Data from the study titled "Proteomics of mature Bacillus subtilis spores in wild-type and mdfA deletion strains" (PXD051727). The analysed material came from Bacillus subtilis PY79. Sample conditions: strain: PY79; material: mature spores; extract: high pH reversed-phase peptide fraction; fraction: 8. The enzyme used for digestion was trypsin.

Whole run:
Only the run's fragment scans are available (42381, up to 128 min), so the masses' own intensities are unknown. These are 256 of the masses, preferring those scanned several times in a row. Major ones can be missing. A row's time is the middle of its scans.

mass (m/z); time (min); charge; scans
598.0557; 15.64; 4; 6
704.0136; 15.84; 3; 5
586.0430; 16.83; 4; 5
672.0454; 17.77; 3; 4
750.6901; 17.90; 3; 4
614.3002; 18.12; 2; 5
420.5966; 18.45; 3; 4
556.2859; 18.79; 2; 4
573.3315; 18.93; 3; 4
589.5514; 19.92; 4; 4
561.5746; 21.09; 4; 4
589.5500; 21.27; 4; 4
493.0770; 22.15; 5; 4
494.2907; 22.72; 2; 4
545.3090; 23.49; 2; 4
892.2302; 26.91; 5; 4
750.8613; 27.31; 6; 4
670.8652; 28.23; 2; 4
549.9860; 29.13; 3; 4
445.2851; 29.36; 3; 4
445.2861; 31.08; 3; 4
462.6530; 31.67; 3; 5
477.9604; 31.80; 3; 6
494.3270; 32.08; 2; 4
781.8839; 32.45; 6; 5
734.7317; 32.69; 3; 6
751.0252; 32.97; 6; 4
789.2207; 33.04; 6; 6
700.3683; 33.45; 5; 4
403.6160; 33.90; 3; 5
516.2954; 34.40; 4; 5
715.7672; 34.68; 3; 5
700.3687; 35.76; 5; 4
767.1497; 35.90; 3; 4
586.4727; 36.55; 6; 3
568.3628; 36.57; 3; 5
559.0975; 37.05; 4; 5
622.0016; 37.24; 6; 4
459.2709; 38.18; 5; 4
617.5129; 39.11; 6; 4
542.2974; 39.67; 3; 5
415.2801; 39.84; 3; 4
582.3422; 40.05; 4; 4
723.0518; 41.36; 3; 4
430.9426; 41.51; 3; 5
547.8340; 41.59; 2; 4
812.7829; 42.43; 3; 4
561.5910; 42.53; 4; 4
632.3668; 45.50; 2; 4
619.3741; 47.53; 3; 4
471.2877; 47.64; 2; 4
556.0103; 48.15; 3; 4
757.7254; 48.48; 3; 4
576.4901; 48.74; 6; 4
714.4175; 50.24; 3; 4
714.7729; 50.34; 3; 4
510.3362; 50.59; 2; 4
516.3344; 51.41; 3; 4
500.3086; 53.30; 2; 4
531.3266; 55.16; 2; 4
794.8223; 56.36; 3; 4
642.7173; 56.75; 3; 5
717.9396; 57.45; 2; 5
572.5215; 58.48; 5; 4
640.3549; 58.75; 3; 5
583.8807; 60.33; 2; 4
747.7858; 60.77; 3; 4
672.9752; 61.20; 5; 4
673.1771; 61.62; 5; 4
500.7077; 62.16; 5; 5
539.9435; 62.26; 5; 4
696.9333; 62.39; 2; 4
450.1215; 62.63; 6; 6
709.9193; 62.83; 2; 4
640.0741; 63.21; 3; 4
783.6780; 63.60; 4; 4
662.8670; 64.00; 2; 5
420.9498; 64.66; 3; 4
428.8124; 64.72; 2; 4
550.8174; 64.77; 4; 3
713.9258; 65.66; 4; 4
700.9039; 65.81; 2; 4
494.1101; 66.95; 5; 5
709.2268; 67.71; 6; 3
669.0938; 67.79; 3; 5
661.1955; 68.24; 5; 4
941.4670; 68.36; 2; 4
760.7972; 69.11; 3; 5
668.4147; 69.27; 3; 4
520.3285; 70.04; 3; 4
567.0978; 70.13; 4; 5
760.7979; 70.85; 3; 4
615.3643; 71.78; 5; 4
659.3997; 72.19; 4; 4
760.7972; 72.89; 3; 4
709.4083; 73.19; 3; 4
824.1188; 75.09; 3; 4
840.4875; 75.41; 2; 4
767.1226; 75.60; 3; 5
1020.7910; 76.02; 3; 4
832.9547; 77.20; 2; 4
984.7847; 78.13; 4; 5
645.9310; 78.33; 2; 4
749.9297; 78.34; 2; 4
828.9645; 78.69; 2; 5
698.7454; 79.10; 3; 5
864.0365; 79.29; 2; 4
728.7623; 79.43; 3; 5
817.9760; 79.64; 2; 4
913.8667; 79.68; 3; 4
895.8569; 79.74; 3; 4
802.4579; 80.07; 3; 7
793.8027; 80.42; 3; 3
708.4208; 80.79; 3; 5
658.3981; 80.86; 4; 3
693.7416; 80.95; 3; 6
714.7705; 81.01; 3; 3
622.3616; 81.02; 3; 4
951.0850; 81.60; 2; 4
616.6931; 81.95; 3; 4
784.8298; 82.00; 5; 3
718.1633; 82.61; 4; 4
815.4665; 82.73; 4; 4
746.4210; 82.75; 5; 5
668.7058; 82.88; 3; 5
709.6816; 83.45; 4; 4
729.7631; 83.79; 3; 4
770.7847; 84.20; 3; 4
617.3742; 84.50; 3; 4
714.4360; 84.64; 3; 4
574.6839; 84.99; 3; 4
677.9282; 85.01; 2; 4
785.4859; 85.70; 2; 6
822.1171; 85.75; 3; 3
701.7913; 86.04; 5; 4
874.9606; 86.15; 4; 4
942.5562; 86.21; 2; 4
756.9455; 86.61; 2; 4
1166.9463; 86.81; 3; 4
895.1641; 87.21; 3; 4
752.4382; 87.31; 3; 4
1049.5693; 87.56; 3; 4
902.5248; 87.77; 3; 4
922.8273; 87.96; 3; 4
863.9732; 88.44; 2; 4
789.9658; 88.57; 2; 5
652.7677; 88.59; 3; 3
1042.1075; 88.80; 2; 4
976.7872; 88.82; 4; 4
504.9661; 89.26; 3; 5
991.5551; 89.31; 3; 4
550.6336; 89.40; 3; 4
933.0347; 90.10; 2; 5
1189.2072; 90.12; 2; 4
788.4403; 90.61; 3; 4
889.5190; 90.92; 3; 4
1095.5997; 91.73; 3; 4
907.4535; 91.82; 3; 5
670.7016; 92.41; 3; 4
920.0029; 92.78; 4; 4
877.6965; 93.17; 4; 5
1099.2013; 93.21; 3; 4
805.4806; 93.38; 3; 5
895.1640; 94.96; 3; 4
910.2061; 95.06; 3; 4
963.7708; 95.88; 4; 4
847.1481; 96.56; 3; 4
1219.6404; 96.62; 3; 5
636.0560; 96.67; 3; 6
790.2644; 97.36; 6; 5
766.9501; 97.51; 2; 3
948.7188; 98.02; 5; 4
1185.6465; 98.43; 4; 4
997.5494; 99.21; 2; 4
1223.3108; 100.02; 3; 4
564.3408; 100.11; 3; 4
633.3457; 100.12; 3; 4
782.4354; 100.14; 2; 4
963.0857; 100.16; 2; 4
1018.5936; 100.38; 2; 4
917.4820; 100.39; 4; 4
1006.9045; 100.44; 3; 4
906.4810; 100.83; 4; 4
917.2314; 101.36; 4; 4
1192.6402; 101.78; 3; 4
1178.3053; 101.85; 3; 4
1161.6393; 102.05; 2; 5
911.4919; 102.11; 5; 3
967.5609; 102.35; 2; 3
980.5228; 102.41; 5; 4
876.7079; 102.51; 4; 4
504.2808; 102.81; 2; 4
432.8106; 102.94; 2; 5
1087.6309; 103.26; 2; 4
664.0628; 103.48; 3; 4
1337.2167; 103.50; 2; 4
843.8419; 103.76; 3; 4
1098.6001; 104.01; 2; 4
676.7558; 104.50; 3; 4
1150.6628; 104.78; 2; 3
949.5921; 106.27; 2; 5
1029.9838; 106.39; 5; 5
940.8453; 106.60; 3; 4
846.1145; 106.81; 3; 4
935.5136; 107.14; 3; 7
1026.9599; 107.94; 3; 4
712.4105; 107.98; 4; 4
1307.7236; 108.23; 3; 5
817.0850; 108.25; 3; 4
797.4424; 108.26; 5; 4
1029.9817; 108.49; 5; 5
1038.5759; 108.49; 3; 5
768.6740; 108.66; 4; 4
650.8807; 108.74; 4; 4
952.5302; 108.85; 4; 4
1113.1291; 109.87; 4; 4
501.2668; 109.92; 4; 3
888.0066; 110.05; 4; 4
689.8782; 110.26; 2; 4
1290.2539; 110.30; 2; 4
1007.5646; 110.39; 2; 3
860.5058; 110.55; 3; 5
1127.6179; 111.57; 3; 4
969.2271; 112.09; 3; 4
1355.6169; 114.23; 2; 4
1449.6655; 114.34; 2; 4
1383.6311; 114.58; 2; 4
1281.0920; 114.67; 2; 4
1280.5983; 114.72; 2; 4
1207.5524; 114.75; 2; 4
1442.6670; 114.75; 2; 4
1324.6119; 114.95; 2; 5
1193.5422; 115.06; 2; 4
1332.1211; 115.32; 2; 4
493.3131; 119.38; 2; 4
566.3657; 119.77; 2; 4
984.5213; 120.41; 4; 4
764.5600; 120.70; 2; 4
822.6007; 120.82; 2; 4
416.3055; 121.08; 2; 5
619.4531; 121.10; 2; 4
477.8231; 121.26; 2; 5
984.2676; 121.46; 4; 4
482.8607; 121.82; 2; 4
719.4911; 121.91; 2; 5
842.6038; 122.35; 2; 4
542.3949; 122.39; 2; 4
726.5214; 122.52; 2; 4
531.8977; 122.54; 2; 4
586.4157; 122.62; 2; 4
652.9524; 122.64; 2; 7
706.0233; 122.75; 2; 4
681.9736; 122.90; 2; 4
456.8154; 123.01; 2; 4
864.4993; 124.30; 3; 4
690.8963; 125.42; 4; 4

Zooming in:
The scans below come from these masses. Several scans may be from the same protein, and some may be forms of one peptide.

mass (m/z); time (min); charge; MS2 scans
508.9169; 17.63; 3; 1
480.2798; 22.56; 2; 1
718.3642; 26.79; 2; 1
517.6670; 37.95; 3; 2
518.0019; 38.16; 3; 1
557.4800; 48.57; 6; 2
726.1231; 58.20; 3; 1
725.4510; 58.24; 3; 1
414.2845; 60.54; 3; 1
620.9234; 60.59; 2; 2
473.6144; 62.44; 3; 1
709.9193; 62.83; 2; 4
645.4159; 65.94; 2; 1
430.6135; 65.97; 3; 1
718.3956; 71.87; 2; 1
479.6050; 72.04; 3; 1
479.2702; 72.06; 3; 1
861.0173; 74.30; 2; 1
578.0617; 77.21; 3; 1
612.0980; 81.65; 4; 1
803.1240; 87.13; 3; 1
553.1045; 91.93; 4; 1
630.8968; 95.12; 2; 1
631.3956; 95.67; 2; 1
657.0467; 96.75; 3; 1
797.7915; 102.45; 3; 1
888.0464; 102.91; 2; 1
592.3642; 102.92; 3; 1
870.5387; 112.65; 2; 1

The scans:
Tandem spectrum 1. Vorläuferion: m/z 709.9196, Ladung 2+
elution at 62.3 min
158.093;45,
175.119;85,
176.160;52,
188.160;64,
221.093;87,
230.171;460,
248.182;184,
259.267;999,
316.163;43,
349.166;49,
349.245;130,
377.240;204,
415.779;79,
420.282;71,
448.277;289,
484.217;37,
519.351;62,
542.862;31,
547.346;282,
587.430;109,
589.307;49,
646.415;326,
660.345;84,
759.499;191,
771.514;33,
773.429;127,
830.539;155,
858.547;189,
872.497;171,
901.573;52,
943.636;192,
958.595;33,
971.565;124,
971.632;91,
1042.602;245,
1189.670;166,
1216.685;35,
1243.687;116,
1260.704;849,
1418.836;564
Possible peptides:
- (+229.16)-FAVVLAAGQGTR [near certain]
Labelled peaks: 175.119: y1 +R, 589.307: y6, 660.345: y7 +A, 773.429: y8 +L, 872.497: y9 +V, 971.565: y10 +V, 1042.602: y11 +A, 377.240: b1 +(+229.16)-F, 448.277: b2 +A, 547.346: b3 +V, 646.415: b4 +V, 759.499: b5 +L, 830.539: b6 +A, 901.573: b7 +A, 958.595: b8 +G, 158.093: y1-NH3, 316.163: y3-NH3, 349.245: a1, 420.282: a2, 519.351: a3, 1418.836: p, 230.171: cleaved tag

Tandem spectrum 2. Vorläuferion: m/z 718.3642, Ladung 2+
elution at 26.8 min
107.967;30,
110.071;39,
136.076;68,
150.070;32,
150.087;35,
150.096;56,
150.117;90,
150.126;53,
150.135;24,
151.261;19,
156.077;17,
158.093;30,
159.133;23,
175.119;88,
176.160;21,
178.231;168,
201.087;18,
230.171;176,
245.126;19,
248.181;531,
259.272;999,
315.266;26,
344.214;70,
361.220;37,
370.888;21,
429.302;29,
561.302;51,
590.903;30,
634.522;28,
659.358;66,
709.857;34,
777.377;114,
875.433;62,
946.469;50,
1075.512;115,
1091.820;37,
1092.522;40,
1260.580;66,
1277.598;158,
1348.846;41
Possible peptides:
- (+229.16)-NISDSEAEVSR [near certain]
Labelled peaks: 175.119: y1 +R, 361.220: y3 +VS, 561.302: y5 +AE, 777.377: y7 +SE, 1092.522: y10 +ISD, 344.214: b1 +(+229.16)-N, 659.358: b4 +ISD, 875.433: b6 +SE, 946.469: b7 +A, 1075.512: b8 +E, 158.093: y1-NH3, 245.126: y2-NH3, 429.302: a2, 709.857: p-NH3^2+, 230.171: cleaved tag

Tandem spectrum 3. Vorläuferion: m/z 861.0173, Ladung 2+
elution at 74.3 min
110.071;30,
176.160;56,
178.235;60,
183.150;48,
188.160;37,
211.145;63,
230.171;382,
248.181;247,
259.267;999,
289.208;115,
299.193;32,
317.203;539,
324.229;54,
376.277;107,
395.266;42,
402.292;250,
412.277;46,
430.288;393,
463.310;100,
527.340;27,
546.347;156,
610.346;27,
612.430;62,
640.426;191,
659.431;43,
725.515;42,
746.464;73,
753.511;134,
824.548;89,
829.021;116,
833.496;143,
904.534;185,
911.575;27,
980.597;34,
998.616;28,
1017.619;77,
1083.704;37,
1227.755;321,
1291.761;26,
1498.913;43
Possible peptides:
- (+229.16)-SIPLIASSIM(+15.99)SK(+229.16) [near certain]
Labelled peaks: 376.277: y1 +K(+229.16), 463.310: y2 +S, 610.346: y3 +M(+15.99), 1291.761: y10, 317.203: b1 +(+229.16)-S, 430.288: b2 +I, 527.340: b3 +P, 640.426: b4 +L, 753.511: b5 +I, 824.548: b6 +A, 911.575: b7 +S, 998.616: b8 +S, 546.347: y3-CH4SO, 659.431: y4-CH4SO, 746.464: y5-CH4SO, 833.496: y6-CH4SO, 904.534: y7-CH4SO, 1017.619: y8-CH4SO, 1227.755: y10-CH4SO, 412.277: b2-H2O, 980.597: b8-H2O, 289.208: a1, 402.292: a2, 612.430: a4, 725.515: a5, 829.021: p-CH4SO^2+, 324.229: internal IPL, 395.266: internal PLIA, 230.171: cleaved tag

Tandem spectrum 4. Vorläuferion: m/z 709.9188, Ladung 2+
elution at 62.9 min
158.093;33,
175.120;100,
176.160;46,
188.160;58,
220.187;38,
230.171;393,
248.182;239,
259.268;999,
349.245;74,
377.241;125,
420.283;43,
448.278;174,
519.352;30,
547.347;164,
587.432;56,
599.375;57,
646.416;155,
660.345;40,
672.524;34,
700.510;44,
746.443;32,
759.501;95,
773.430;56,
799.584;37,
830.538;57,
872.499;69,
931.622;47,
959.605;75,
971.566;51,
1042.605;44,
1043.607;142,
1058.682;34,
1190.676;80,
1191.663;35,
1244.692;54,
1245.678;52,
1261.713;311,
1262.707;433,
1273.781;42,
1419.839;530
Same precursor as scan 1. Shared peaks include that scan's b5, b6, y1, y7, y8, y9, y10 and y11.
Possible peptides:
- (+229.16)-FAVVLAAGQGTR [near certain]
Labelled peaks: 175.120: y1 +R, 660.345: y7, 773.430: y8 +L, 872.499: y9 +V, 971.566: y10 +V, 1042.605: y11 +A, 377.241: b1 +(+229.16)-F, 448.278: b2 +A, 547.347: b3 +V, 646.416: b4 +V, 759.501: b5 +L, 830.538: b6 +A, 158.093: y1-NH3, 349.245: a1, 420.283: a2, 519.352: a3, 230.171: cleaved tag

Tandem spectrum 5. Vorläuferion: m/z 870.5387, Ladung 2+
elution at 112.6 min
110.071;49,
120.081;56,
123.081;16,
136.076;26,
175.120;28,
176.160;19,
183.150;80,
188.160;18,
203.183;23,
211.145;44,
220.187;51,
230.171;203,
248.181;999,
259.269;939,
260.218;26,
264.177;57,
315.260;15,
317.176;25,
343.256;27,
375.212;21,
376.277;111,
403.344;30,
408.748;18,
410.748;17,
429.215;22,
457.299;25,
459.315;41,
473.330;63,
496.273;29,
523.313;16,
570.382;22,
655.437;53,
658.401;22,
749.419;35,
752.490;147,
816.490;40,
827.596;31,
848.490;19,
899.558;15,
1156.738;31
Possible peptides:
- (+229.16)-LEYYIQLLVK(+229.16) [long shot]
- (+229.16)-NILAC(+57.02)K(+229.16)RHLR with an M+1 precursor [long shot]
Different peptides fit this precursor.
Labelled peaks for the leading candidate: 376.277: y1 +K(+229.16), 343.256: b1 +(+229.16)-L, 315.260: a1, 136.076: imm(Y), 230.171: cleaved tag

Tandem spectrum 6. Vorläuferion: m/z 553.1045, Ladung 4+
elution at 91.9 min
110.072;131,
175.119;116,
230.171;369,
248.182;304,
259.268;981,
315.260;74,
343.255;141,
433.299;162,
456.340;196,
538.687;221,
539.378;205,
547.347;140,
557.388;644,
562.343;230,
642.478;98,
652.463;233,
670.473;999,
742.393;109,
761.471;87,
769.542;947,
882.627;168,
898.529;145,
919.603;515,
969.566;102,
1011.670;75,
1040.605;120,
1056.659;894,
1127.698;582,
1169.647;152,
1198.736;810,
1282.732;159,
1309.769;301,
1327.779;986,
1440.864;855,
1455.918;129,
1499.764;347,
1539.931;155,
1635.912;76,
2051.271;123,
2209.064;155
Possible peptides:
- (+229.16)-LITLVIEAAHK(+229.16)EGK(+229.16) [near certain]
Labelled peaks: 433.299: y2 +GK(+229.16), 562.343: y3 +E, 919.603: y4 +K(+229.16), 1056.659: y5 +H, 1127.698: y6 +A, 1198.736: y7 +A, 1327.779: y8 +E, 1440.864: y9 +I, 1539.931: y10 +V, 343.255: b1 +(+229.16)-L, 456.340: b2 +I, 557.388: b3 +T, 670.473: b4 +L, 769.542: b5 +V, 882.627: b6 +I, 1011.670: b7 +E, 1309.769: y8-H2O, 761.471: y10-H2O^2+, 539.378: b3-H2O, 652.463: b4-H2O, 315.260: a1, 642.478: a4, 110.072: imm(H), 230.171: cleaved tag

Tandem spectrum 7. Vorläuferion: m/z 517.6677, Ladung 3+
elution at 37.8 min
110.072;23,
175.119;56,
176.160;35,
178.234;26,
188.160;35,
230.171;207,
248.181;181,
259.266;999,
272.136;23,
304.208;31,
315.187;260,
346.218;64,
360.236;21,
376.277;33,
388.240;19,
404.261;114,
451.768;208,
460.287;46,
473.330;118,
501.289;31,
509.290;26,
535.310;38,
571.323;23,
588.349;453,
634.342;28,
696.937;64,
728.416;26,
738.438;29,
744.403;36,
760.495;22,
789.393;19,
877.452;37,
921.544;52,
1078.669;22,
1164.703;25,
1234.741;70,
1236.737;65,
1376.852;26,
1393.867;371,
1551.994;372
Possible peptides:
- (+229.16)-GTFVSK(+229.16)PK(+229.16) [toss-up]
- (+229.16)-GTFVK(+229.16)SPK(+229.16) [long shot]
Different peptides fit this precursor.
Labelled peaks for the leading candidate: 376.277: y1 +K(+229.16), 473.330: y2 +P, 388.240: b2 +(+229.16)-GT, 535.310: b3 +F, 1078.669: b6 +VSK(+229.16), 230.171: cleaved tag

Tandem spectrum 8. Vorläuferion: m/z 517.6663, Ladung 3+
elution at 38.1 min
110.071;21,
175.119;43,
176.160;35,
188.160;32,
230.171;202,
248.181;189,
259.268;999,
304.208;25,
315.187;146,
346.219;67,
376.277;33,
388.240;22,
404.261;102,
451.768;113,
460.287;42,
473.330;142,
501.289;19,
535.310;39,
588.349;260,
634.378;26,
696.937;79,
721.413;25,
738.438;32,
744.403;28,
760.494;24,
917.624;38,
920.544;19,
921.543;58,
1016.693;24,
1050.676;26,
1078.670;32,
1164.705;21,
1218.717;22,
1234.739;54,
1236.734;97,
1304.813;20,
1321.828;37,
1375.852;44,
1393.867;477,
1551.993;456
Possible peptides:
- (+229.16)-GTFVSK(+229.16)PK(+229.16) [very likely]
Labelled peaks: 376.277: y1 +K(+229.16), 473.330: y2 +P, 917.624: y4 +SK(+229.16), 1016.693: y5 +V, 388.240: b2 +(+229.16)-GT, 535.310: b3 +F, 634.378: b4 +V, 721.413: b5 +S, 1078.670: b6 +K(+229.16), 1050.676: a6, 230.171: cleaved tag

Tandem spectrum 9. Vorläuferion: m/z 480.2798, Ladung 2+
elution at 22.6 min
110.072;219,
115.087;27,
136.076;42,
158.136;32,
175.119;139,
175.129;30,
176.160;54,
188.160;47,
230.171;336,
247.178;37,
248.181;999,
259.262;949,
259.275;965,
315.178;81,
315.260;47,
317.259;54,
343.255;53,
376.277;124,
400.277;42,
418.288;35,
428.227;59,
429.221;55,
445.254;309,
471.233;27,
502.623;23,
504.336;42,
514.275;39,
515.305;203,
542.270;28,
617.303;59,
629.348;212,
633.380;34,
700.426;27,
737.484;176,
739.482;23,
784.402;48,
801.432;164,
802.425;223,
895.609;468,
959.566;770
Possible peptides:
- (+229.16)-IGN(+0.98)NVGR [near certain]
Labelled peaks: 175.119: y1 +R, 445.254: y4 +NVG, 617.303: y6 +GN(+0.98), 343.255: b1 +(+229.16)-I, 400.277: b2 +G, 515.305: b3 +N(+0.98), 629.348: b4 +N, 428.227: y4-NH3, 315.260: a1, 230.171: cleaved tag

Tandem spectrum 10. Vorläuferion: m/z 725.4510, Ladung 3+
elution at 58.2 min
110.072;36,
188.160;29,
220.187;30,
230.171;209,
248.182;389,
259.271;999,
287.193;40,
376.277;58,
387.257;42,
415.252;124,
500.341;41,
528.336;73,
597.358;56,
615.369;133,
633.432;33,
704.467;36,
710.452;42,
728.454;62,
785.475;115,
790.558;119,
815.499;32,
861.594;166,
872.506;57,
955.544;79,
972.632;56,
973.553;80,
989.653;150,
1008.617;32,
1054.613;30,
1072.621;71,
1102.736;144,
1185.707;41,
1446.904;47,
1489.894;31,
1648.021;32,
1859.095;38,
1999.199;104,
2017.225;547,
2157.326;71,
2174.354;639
Possible peptides:
- (+229.16)-GQISLGSTVIQAGK(+229.16)K(+229.16) [near certain]
Labelled peaks: 376.277: y1 +K(+229.16), 790.558: y3 +GK(+229.16), 861.594: y4 +A, 989.653: y5 +Q, 1102.736: y6 +I, 1446.904: y10, 287.193: b1 +(+229.16)-G, 415.252: b2 +Q, 528.336: b3 +I, 615.369: b4 +S, 728.454: b5 +L, 785.475: b6 +G, 872.506: b7 +S, 973.553: b8 +T, 1072.621: b9 +V, 1185.707: b10 +I, 972.632: y5-NH3, 815.499: y12-NH3^2+, 597.358: b4-H2O, 955.544: b8-H2O, 1054.613: b9-H2O, 387.257: a2, 500.341: a3, 2174.354: p, 230.171: cleaved tag

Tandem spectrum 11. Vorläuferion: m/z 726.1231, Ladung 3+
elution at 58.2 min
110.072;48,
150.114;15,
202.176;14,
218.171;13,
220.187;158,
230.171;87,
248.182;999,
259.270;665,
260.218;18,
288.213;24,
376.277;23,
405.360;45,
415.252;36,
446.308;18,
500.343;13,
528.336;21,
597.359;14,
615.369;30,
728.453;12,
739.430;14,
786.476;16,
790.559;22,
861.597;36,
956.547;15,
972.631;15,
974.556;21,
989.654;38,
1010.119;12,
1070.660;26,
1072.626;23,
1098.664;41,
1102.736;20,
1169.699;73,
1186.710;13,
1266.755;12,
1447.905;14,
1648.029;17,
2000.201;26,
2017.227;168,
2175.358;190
Possible peptides:
- (+229.16)-GQISLGSTVIQAGK(+229.16)K(+229.16) with an M+2 precursor [very likely]
Labelled peaks: 376.277: y1 +K(+229.16), 790.559: y3 +GK(+229.16), 861.597: y4 +A, 989.654: y5 +Q, 1102.736: y6 +I, 415.252: b2 +(+229.16)-GQ, 528.336: b3 +I, 615.369: b4 +S, 728.453: b5 +L, 1072.626: b9, 972.631: y5-NH3, 597.359: b4-H2O, 500.343: a3, 230.171: cleaved tag

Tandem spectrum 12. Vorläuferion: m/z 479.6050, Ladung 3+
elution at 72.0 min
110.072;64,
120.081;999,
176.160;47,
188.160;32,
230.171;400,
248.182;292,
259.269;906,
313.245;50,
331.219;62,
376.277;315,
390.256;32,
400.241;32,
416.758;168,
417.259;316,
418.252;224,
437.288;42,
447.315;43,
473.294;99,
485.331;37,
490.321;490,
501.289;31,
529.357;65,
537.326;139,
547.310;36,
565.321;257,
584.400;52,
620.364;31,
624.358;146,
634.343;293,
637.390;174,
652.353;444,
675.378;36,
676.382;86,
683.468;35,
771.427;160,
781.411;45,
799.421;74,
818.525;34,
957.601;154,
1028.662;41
Possible peptides:
- (+229.16)-TSFSFFNK(+229.16) with an M+1 precursor [near certain]
Labelled peaks: 376.277: y1 +K(+229.16), 490.321: y2 +N, 637.390: y3 +F, 331.219: b1 +(+229.16)-T, 418.252: b2 +S, 565.321: b3 +F, 652.353: b4 +S, 799.421: b5 +F, 473.294: y2-NH3, 620.364: y3-NH3, 400.241: b2-H2O, 547.310: b3-H2O, 634.343: b4-H2O, 781.411: b5-H2O, 390.256: a2, 537.326: a3, 624.358: a4, 771.427: a5, 120.081: imm(F), 230.171: cleaved tag

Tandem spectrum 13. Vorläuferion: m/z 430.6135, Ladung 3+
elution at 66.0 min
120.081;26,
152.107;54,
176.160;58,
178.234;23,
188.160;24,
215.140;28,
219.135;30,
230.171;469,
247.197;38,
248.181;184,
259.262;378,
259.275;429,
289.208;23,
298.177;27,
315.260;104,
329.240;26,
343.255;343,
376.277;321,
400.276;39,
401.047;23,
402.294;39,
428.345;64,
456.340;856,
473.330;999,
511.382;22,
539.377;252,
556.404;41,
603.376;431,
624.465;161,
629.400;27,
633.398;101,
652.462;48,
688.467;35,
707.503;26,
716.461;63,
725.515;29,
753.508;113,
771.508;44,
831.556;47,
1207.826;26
Possible peptides:
- (+229.16)-LLM(+15.99)LTPK(+229.16) [near certain]
Labelled peaks: 376.277: y1 +K(+229.16), 473.330: y2 +P, 343.255: b1 +(+229.16)-L, 456.340: b2 +L, 603.376: b3 +M(+15.99), 716.461: b4 +L, 539.377: b3-CH4SO, 652.462: b4-CH4SO, 753.508: b5-CH4SO, 315.260: a1, 428.345: a2, 688.467: a4, 215.140: internal LT, 230.171: cleaved tag

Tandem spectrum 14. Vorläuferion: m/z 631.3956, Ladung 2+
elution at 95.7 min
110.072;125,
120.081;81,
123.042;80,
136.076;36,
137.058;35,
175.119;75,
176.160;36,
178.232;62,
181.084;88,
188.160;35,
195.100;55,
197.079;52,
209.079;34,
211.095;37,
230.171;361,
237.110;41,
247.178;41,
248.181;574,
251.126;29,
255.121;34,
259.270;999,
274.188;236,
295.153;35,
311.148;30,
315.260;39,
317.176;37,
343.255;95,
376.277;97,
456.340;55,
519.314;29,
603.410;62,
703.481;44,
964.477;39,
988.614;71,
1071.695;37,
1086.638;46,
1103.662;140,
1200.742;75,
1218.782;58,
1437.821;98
Possible peptides:
- (+229.16)-LLFVLGDVR with an M+1 precursor [near certain]
Labelled peaks: 175.119: y1 +R, 274.188: y2 +V, 343.255: b1 +(+229.16)-L, 456.340: b2 +L, 603.410: b3 +F, 315.260: a1, 120.081: imm(F), 230.171: cleaved tag

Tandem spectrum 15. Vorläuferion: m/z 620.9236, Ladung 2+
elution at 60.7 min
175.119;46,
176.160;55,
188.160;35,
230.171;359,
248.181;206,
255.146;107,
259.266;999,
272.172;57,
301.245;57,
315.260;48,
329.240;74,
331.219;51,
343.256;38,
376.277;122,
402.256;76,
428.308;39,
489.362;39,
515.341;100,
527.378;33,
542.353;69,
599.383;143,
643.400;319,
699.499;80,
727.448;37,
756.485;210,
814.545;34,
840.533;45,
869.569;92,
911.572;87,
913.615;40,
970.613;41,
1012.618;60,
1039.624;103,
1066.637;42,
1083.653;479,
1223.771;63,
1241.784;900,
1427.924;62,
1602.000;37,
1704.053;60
Possible peptides:
- (+229.16)-VVNPLIK(+229.16) [very likely]
Labelled peaks: 376.277: y1 +K(+229.16), 489.362: y2 +I, 699.499: y4 +PL, 329.240: b1 +(+229.16)-V, 428.308: b2 +V, 542.353: b3 +N, 301.245: a1, 230.171: cleaved tag

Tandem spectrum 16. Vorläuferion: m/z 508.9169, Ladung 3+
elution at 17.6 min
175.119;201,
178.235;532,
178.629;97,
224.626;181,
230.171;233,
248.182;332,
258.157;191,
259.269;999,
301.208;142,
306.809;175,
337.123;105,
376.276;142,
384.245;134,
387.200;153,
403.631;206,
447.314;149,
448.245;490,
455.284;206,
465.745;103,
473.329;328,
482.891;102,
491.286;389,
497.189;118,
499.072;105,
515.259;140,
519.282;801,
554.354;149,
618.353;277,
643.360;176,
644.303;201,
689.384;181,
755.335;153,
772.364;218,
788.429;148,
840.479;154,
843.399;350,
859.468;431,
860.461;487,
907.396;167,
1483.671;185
Possible peptides:
- (+229.16)-AM(+15.99)AVAQEQEM(+15.99)R [near certain]
Labelled peaks: 175.119: y1 +R, 907.396: y7, 301.208: b1 +(+229.16)-A, 448.245: b2 +M(+15.99), 519.282: b3 +A, 618.353: b4 +V, 689.384: b5 +A, 258.157: y2-CH4SO, 387.200: y3-CH4SO, 515.259: y4-CH4SO, 644.303: y5-CH4SO, 772.364: y6-CH4SO, 843.399: y7-CH4SO, 384.245: b2-CH4SO, 455.284: b3-CH4SO, 554.354: b4-CH4SO, 491.286: a3, 230.171: cleaved tag

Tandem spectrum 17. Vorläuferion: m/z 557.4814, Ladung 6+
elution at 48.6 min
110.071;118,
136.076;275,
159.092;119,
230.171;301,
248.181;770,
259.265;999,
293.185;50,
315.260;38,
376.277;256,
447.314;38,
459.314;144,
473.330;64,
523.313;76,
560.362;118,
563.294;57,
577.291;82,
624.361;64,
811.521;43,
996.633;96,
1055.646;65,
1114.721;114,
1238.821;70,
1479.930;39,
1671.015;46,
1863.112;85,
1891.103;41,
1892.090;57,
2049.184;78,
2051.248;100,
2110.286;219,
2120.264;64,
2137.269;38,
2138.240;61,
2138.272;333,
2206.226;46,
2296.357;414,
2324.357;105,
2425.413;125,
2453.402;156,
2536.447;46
Possible peptides: unidentified

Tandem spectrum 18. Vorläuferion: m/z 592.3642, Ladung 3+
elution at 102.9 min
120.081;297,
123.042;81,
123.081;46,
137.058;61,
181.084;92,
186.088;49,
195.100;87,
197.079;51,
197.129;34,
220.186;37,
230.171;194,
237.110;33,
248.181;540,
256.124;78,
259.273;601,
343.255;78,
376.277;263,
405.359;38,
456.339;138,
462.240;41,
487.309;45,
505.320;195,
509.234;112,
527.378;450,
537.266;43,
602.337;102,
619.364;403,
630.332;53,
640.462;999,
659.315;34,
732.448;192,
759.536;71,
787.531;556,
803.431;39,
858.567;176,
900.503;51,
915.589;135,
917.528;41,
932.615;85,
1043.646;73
Possible peptides:
- (+229.16)-LLALFAGQLNEK(+229.16) [near certain]
Labelled peaks: 376.277: y1 +K(+229.16), 505.320: y2 +E, 619.364: y3 +N, 732.448: y4 +L, 917.528: y6 +GQ, 343.255: b1 +(+229.16)-L, 456.339: b2 +L, 527.378: b3 +A, 640.462: b4 +L, 787.531: b5 +F, 858.567: b6 +A, 915.589: b7 +G, 1043.646: b8 +Q, 487.309: y2-H2O, 602.337: y3-NH3, 900.503: y6-NH3, 759.536: a5, 186.088: internal GQ, 120.081: imm(F), 230.171: cleaved tag

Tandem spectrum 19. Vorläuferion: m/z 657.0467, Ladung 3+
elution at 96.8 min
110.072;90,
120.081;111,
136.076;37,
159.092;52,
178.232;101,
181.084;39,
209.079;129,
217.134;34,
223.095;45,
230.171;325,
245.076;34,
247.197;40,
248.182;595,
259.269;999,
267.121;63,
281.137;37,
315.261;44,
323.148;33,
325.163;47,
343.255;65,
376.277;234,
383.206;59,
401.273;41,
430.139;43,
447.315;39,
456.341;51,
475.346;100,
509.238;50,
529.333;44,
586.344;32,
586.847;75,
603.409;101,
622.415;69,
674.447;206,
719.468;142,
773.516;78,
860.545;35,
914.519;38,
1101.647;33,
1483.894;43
Possible peptides:
- (+229.16)-ILFAVSEC(+57.02)TPFVK(+229.16) [near certain]
Labelled peaks: 376.277: y1 +K(+229.16), 475.346: y2 +V, 622.415: y3 +F, 719.468: y4 +P, 343.255: b1 +(+229.16)-I, 456.341: b2 +L, 603.409: b3 +F, 674.447: b4 +A, 773.516: b5 +V, 860.545: b6 +S, 315.261: a1, 120.081: imm(F), 230.171: cleaved tag

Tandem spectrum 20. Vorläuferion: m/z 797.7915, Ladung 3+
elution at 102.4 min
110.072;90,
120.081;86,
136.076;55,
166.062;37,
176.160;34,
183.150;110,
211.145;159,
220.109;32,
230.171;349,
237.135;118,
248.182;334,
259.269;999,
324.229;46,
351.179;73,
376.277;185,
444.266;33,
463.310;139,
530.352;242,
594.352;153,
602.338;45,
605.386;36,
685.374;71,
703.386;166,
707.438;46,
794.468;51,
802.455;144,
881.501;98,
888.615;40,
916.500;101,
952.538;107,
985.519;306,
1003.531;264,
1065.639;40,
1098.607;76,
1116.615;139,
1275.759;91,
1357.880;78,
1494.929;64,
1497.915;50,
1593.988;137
Possible peptides:
- (+229.16)-DVTGTVNSIPLIASSIMSK(+229.16) [near certain]
Labelled peaks: 376.277: y1 +K(+229.16), 463.310: y2 +S, 594.352: y3 +M, 707.438: y4 +I, 794.468: y5 +S, 881.501: y6 +S, 952.538: y7 +A, 1275.759: y10 +PLI, 444.266: b2 +(+229.16)-DV, 602.338: b4 +TG, 703.386: b5 +T, 802.455: b6 +V, 916.500: b7 +N, 1003.531: b8 +S, 1116.615: b9 +I, 685.374: b5-H2O, 985.519: b8-H2O, 1098.607: b9-H2O, 183.150: internal IP-CO, 211.145: internal IP, 324.229: internal IPL, 230.171: cleaved tag

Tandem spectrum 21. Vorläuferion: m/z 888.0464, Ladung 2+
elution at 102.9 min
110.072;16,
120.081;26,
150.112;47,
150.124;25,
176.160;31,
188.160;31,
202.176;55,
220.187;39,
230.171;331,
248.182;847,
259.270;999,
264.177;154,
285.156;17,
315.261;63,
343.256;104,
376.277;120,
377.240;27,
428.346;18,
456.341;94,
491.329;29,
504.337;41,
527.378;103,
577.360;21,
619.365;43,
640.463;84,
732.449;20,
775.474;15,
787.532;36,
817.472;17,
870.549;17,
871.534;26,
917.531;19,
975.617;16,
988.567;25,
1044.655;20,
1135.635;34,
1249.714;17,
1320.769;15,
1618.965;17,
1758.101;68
The same neutral mass as scan 18, in a different charge state and at about the same time. Recurring here: that scan's b2, b3, b4, b5, y1, y3, y4 and y6.
Possible peptides:
- (+229.16)-LLALFAGQLNEK(+229.16) [near certain]
Labelled peaks: 376.277: y1 +K(+229.16), 619.365: y3 +NE, 732.449: y4 +L, 917.531: y6 +GQ, 988.567: y7 +A, 1135.635: y8 +F, 343.256: b1 +(+229.16)-L, 456.341: b2 +L, 527.378: b3 +A, 640.463: b4 +L, 787.532: b5 +F, 315.261: a1, 428.346: a2, 120.081: imm(F), 230.171: cleaved tag

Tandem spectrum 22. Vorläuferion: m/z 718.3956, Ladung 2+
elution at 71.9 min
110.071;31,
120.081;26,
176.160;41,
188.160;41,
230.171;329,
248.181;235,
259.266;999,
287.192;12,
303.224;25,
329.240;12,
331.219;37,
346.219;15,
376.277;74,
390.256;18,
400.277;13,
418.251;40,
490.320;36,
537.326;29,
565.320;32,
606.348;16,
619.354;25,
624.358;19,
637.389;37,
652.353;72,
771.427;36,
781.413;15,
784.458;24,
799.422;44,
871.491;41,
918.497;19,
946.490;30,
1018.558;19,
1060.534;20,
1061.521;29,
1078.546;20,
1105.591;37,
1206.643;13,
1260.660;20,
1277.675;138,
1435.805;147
Possible peptides:
- (+229.16)-TSFSFFNK(+229.16) [very likely]
Labelled peaks: 376.277: y1 +K(+229.16), 490.320: y2 +N, 637.389: y3 +F, 784.458: y4 +F, 871.491: y5 +S, 1018.558: y6 +F, 1105.591: y7 +S, 331.219: b1 +(+229.16)-T, 418.251: b2 +S, 565.320: b3 +F, 652.353: b4 +S, 799.422: b5 +F, 946.490: b6 +F, 1060.534: b7 +N, 781.413: b5-H2O, 303.224: a1, 390.256: a2, 537.326: a3, 624.358: a4, 771.427: a5, 918.497: a6, 1435.805: p, 120.081: imm(F), 230.171: cleaved tag

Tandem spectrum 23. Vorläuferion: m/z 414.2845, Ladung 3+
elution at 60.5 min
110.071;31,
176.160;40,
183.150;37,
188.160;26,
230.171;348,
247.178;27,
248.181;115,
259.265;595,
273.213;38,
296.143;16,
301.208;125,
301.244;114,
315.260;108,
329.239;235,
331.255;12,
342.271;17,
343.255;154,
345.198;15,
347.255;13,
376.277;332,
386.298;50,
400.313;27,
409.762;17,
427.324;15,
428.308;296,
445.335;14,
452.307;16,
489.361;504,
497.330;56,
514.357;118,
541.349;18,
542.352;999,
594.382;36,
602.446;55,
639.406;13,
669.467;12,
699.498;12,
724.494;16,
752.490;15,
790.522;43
Same neutral mass as scan 15, in a different charge state and at about the same time. The peaks in common include that scan's b1, b2, b3, y1, y2 and y4.
Possible peptides:
- (+229.16)-VVNPLIK(+229.16) [near certain]
Labelled peaks: 376.277: y1 +K(+229.16), 489.361: y2 +I, 602.446: y3 +L, 699.498: y4 +P, 329.239: b1 +(+229.16)-V, 428.308: b2 +V, 542.352: b3 +N, 639.406: b4 +P, 752.490: b5 +L, 301.244: a1, 400.313: a2, 514.357: a3, 724.494: a5, 230.171: cleaved tag

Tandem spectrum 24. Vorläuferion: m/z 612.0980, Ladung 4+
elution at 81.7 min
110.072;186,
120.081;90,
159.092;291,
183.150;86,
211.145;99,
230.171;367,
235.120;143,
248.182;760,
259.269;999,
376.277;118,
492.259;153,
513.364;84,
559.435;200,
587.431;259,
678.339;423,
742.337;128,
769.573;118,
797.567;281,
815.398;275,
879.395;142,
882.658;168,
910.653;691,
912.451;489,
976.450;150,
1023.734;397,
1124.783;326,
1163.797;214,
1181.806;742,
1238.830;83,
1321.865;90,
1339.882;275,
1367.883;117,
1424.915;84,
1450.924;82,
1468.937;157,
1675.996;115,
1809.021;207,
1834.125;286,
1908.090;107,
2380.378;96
Possible peptides:
- (+229.16)-K(+229.16)PIIITGWTPHWM(+15.99)FSR with an M+1 precursor [very likely]
- (+229.16)-K(+229.16)PIIITGWTPHW(+15.99)MFSR with an M+1 precursor [long shot]
The peaks do not settle the modification site.
Labelled peaks for the leading candidate: 742.337: y5, 879.395: y6 +H, 976.450: y7 +P, 587.431: b1 +(+229.16)-K(+229.16), 797.567: b3 +PI, 910.653: b4 +I, 1023.734: b5 +I, 1124.783: b6 +T, 1181.806: b7 +G, 1367.883: b8 +W, 1468.937: b9 +T, 492.259: y4-CH4SO, 678.339: y5-CH4SO, 912.451: y7-CH4SO, 815.398: y13-H2O^2+, 1163.797: b7-H2O, 1450.924: b9-H2O, 559.435: a1, 769.573: a3, 882.658: a4, 1339.882: a8, 183.150: internal PI-CO, 211.145: internal PI, 235.120: internal PH, 110.072: imm(H), 120.081: imm(F), 159.092: imm(W), 230.171: cleaved tag

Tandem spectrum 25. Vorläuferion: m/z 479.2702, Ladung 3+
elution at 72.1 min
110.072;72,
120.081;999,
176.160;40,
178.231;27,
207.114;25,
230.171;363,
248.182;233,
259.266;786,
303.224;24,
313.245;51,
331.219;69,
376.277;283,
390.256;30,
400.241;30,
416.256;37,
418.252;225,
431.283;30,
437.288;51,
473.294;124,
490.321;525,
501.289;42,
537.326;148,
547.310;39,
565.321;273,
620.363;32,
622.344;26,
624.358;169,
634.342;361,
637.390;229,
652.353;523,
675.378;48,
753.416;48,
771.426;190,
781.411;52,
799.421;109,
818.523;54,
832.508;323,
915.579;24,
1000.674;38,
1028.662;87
The same neutral mass as scan 22, in a different charge state and at about the same time. The peaks in common include that scan's b1, b2, b3, b4, b5, y1, y2 and y3.
Possible peptides:
- (+229.16)-TSFSFFNK(+229.16) [near certain]
Labelled peaks: 376.277: y1 +K(+229.16), 490.321: y2 +N, 637.390: y3 +F, 331.219: b1 +(+229.16)-T, 418.252: b2 +S, 565.321: b3 +F, 652.353: b4 +S, 799.421: b5 +F, 473.294: y2-NH3, 620.363: y3-NH3, 400.241: b2-H2O, 547.310: b3-H2O, 634.342: b4-H2O, 781.411: b5-H2O, 303.224: a1, 390.256: a2, 537.326: a3, 624.358: a4, 771.426: a5, 120.081: imm(F), 230.171: cleaved tag

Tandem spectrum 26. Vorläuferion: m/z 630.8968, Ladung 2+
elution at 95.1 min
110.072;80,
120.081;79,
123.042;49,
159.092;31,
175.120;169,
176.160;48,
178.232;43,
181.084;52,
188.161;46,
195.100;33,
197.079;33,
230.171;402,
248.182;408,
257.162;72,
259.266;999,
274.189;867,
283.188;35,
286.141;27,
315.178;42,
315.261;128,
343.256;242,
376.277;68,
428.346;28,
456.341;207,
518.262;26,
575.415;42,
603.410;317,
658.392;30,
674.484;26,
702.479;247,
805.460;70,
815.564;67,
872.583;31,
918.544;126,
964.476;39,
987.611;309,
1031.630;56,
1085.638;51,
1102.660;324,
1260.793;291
Possible peptides:
- (+229.16)-LLFVLGDVR [near certain]
Labelled peaks: 175.120: y1 +R, 274.189: y2 +V, 658.392: y6, 805.460: y7 +F, 918.544: y8 +L, 343.256: b1 +(+229.16)-L, 456.341: b2 +L, 603.410: b3 +F, 702.479: b4 +V, 815.564: b5 +L, 872.583: b6 +G, 987.611: b7 +D, 257.162: y2-NH3, 315.261: a1, 428.346: a2, 575.415: a3, 674.484: a4, 1260.793: p, 286.141: internal LGD, 120.081: imm(F), 230.171: cleaved tag

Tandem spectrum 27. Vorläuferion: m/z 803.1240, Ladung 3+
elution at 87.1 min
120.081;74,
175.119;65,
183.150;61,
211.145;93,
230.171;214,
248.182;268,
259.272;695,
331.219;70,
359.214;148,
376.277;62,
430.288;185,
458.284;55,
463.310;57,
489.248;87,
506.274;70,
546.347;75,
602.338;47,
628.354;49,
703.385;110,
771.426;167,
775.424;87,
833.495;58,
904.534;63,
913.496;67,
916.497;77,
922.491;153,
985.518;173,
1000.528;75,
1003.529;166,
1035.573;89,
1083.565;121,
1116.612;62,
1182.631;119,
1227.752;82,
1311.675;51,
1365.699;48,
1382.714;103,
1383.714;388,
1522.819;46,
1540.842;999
Against scan 20, this peptide measures about 16.00 Da heavier. Recurring here: scan 20's b4, b5, b7, b8, b9, y1 and y2.
Possible peptides:
- (+229.16)-DVTGTVNSIPLIASSIM(+15.99)SK(+229.16) [very likely]
Labelled peaks: 376.277: y1 +K(+229.16), 463.310: y2 +S, 602.338: b4, 703.385: b5 +T, 916.497: b7 +VN, 1003.529: b8 +S, 1116.612: b9 +I, 546.347: y3-CH4SO, 833.495: y6-CH4SO, 904.534: y7-CH4SO, 1227.752: y10-CH4SO, 985.518: b8-H2O, 230.171: cleaved tag

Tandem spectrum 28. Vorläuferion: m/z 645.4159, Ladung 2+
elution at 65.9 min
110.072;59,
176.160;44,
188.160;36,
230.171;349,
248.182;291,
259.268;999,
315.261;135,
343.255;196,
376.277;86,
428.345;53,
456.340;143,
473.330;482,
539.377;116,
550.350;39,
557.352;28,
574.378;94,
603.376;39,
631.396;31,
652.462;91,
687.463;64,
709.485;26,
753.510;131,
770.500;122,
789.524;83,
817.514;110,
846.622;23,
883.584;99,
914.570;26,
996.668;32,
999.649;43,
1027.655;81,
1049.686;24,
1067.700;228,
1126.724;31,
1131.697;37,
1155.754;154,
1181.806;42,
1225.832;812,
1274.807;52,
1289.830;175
The same neutral mass as scan 13, at another charge and at about the same time. Recurring here: scan 13's b1, b2, b3, y1 and y2.
Possible peptides:
- (+229.16)-LLM(+15.99)LTPK(+229.16) [near certain]
Labelled peaks: 376.277: y1 +K(+229.16), 473.330: y2 +P, 574.378: y3 +T, 687.463: y4 +L, 343.255: b1 +(+229.16)-L, 456.340: b2 +L, 603.376: b3 +M(+15.99), 817.514: b5 +LT, 914.570: b6 +P, 557.352: y3-NH3, 770.500: y5-CH4SO, 883.584: y6-CH4SO, 539.377: b3-CH4SO, 652.462: b4-CH4SO, 753.510: b5-CH4SO, 315.261: a1, 428.345: a2, 1289.830: p, 230.171: cleaved tag

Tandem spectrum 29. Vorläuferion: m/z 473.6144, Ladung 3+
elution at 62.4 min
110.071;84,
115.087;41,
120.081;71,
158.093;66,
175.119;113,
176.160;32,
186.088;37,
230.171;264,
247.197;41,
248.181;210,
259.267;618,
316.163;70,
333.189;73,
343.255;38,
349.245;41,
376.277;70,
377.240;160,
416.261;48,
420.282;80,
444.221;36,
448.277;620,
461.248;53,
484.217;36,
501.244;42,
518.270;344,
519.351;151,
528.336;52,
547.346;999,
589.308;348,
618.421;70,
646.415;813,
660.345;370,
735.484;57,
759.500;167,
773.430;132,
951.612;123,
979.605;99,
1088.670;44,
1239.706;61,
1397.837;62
The same neutral mass as scan 4, at another charge and at about the same time. The peaks in common include scan 4's b1, b2, b3, b4, b5, y1, y7 and y8.
Possible peptides:
- (+229.16)-FAVVLAAGQGTR [near certain]
Labelled peaks: 175.119: y1 +R, 333.189: y3 +GT, 461.248: y4 +Q, 518.270: y5 +G, 589.308: y6 +A, 660.345: y7 +A, 773.430: y8 +L, 377.240: b1 +(+229.16)-F, 448.277: b2 +A, 547.346: b3 +V, 646.415: b4 +V, 759.500: b5 +L, 158.093: y1-NH3, 316.163: y3-NH3, 444.221: y4-NH3, 501.244: y5-NH3, 349.245: a1, 420.282: a2, 519.351: a3, 618.421: a4, 186.088: internal GQ, 120.081: imm(F), 230.171: cleaved tag

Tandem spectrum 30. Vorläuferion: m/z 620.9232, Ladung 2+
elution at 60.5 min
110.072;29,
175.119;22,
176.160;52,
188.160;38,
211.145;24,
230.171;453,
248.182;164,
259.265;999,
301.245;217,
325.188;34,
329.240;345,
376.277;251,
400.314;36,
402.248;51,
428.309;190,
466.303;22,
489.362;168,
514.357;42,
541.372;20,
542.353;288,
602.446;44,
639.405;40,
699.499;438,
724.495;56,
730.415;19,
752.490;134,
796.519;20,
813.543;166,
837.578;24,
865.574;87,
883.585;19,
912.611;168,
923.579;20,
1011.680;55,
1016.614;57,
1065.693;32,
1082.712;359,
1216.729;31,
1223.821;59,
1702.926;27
Same neutral mass as scan 23, at another charge and at about the same time. Recurring here: that scan's b2, b3, b4, b5, y1, y2, y3 and y4.
Possible peptides:
- (+229.16)-VVNPLIK(+229.16) [near certain]
Labelled peaks: 376.277: y1 +K(+229.16), 489.362: y2 +I, 602.446: y3 +L, 699.499: y4 +P, 813.543: y5 +N, 912.611: y6 +V, 329.240: b1 +(+229.16)-V, 428.309: b2 +V, 542.353: b3 +N, 639.405: b4 +P, 752.490: b5 +L, 865.574: b6 +I, 796.519: y5-NH3, 301.245: a1, 400.314: a2, 514.357: a3, 724.495: a5, 837.578: a6, 211.145: internal PL, 325.188: internal NPL, 230.171: cleaved tag

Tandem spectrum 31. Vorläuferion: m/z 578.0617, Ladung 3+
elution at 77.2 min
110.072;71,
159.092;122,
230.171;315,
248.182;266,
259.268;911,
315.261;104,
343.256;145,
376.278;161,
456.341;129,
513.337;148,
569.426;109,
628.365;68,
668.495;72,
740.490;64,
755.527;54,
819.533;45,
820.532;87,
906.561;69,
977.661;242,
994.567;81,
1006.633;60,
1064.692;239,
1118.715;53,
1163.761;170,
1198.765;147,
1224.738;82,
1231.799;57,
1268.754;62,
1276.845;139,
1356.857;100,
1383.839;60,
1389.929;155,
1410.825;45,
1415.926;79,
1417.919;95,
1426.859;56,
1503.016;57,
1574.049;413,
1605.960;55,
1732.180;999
Possible peptides:
- (+229.16)-IIIVSPFK(+229.16)K(+229.16) [near certain]
Labelled peaks: 376.278: y1 +K(+229.16), 977.661: y4 +PFK(+229.16), 1064.692: y5 +S, 1163.761: y6 +V, 1276.845: y7 +I, 1389.929: y8 +I, 343.256: b1 +(+229.16)-I, 456.341: b2 +I, 569.426: b3 +I, 668.495: b4 +V, 755.527: b5 +S, 315.261: a1, 1732.180: p, 230.171: cleaved tag

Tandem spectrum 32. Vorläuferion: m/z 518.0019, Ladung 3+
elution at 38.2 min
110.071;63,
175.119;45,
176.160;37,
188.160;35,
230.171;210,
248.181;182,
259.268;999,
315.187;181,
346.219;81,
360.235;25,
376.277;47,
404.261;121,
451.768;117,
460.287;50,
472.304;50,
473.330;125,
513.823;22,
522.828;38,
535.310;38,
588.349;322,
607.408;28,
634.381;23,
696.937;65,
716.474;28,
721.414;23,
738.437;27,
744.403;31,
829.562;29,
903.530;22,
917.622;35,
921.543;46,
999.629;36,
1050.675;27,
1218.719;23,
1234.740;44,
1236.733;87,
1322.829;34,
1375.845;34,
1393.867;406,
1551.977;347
Possible peptides:
- (+229.16)-GTFVSK(+229.16)PK(+229.16) with an M+1 precursor [very likely]
Labelled peaks: 376.277: y1 +K(+229.16), 473.330: y2 +P, 917.622: y4 +SK(+229.16), 535.310: b3 +(+229.16)-GTF, 634.381: b4 +V, 721.414: b5 +S, 230.171: cleaved tag

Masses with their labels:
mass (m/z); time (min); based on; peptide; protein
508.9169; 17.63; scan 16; (+229.16)-AM(+15.99)AVAQEQEM(+15.99)R; floA
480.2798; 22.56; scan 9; (+229.16)-IGN(+0.98)NVGR; pdp
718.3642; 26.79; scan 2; (+229.16)-NISDSEAEVSR; ptsI
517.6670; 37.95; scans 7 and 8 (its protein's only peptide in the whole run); (+229.16)-GTFVSK(+229.16)PK(+229.16); nagR (rests on one peptide)
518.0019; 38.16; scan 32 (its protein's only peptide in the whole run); (+229.16)-GTFVSK(+229.16)PK(+229.16) with an M+1 precursor; nagR (rests on one peptide)
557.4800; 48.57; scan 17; unknown; -
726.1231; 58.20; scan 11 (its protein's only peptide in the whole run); (+229.16)-GQISLGSTVIQAGK(+229.16)K(+229.16) with an M+2 precursor; ecfAB (rests on one peptide)
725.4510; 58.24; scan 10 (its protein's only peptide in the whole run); (+229.16)-GQISLGSTVIQAGK(+229.16)K(+229.16); ecfAB (rests on one peptide)
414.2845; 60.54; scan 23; (+229.16)-VVNPLIK(+229.16); floA
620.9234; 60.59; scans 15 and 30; (+229.16)-VVNPLIK(+229.16); floA
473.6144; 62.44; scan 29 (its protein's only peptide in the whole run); (+229.16)-FAVVLAAGQGTR; glmU (rests on one peptide)
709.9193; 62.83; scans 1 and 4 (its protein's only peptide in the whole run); (+229.16)-FAVVLAAGQGTR; glmU (rests on one peptide)
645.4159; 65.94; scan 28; (+229.16)-LLM(+15.99)LTPK(+229.16); Nucleoside-diphosphate sugar epimerase/dehydratase (A0AAQ3IJP7)
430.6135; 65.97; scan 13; (+229.16)-LLM(+15.99)LTPK(+229.16); Nucleoside-diphosphate sugar epimerase/dehydratase (A0AAQ3IJP7)
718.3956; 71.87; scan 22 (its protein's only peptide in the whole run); (+229.16)-TSFSFFNK(+229.16); ysmA (rests on one peptide)
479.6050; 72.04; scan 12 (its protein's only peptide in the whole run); (+229.16)-TSFSFFNK(+229.16) with an M+1 precursor; ysmA (rests on one peptide)
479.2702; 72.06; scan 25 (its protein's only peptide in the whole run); (+229.16)-TSFSFFNK(+229.16); ysmA (rests on one peptide)
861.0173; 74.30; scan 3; (+229.16)-SIPLIASSIM(+15.99)SK(+229.16); pdp
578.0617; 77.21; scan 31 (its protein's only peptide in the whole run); (+229.16)-IIIVSPFK(+229.16)K(+229.16); ctpB (rests on one peptide)
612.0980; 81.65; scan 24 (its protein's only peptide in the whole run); (+229.16)-K(+229.16)PIIITGWTPHWM(+15.99)FSR with an M+1 precursor (site uncertain); opuAC (rests on one peptide)
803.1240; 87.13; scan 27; (+229.16)-DVTGTVNSIPLIASSIM(+15.99)SK(+229.16); pdp
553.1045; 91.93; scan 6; (+229.16)-LITLVIEAAHK(+229.16)EGK(+229.16); ptsI
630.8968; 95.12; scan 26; (+229.16)-LLFVLGDVR; Nucleoside-diphosphate sugar epimerase/dehydratase (A0AAQ3IJP7)
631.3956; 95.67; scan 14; (+229.16)-LLFVLGDVR with an M+1 precursor; Nucleoside-diphosphate sugar epimerase/dehydratase (A0AAQ3IJP7)
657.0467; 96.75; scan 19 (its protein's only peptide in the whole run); (+229.16)-ILFAVSEC(+57.02)TPFVK(+229.16); glgA (rests on one peptide)
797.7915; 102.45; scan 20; (+229.16)-DVTGTVNSIPLIASSIMSK(+229.16); pdp
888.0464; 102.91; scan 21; (+229.16)-LLALFAGQLNEK(+229.16); yhaI
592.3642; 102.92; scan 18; (+229.16)-LLALFAGQLNEK(+229.16); yhaI
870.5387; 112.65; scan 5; (+229.16)-LEYYIQLLVK(+229.16) (only a guess); yhaI, if the peptide is right

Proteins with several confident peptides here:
- Scans 2 and 6: 2 peptides of Phosphoenolpyruvate-protein phosphotransferase (ptsI, P08838). These scans cover residues 32-42 and 484-497 of its 570 residues.
- Scans 3, 9, 20 and 27: 3 peptides of Pyrimidine-nucleoside phosphorylase (pdp, P39142). These scans cover residues 169-187 and 224-230 of its 433 residues.
- Scans 13, 14, 26 and 28: 2 peptides of Nucleoside-diphosphate sugar epimerase/dehydratase (QL281_01205, A0AAQ3IJP7). These scans cover residues 35-41 and 66-74 of its 341 residues.
- Scans 15, 16, 23 and 30: 2 peptides of Flotillin-like protein FloA (floA, P54466). These scans cover residues 59-65 and 256-266 of its 331 residues.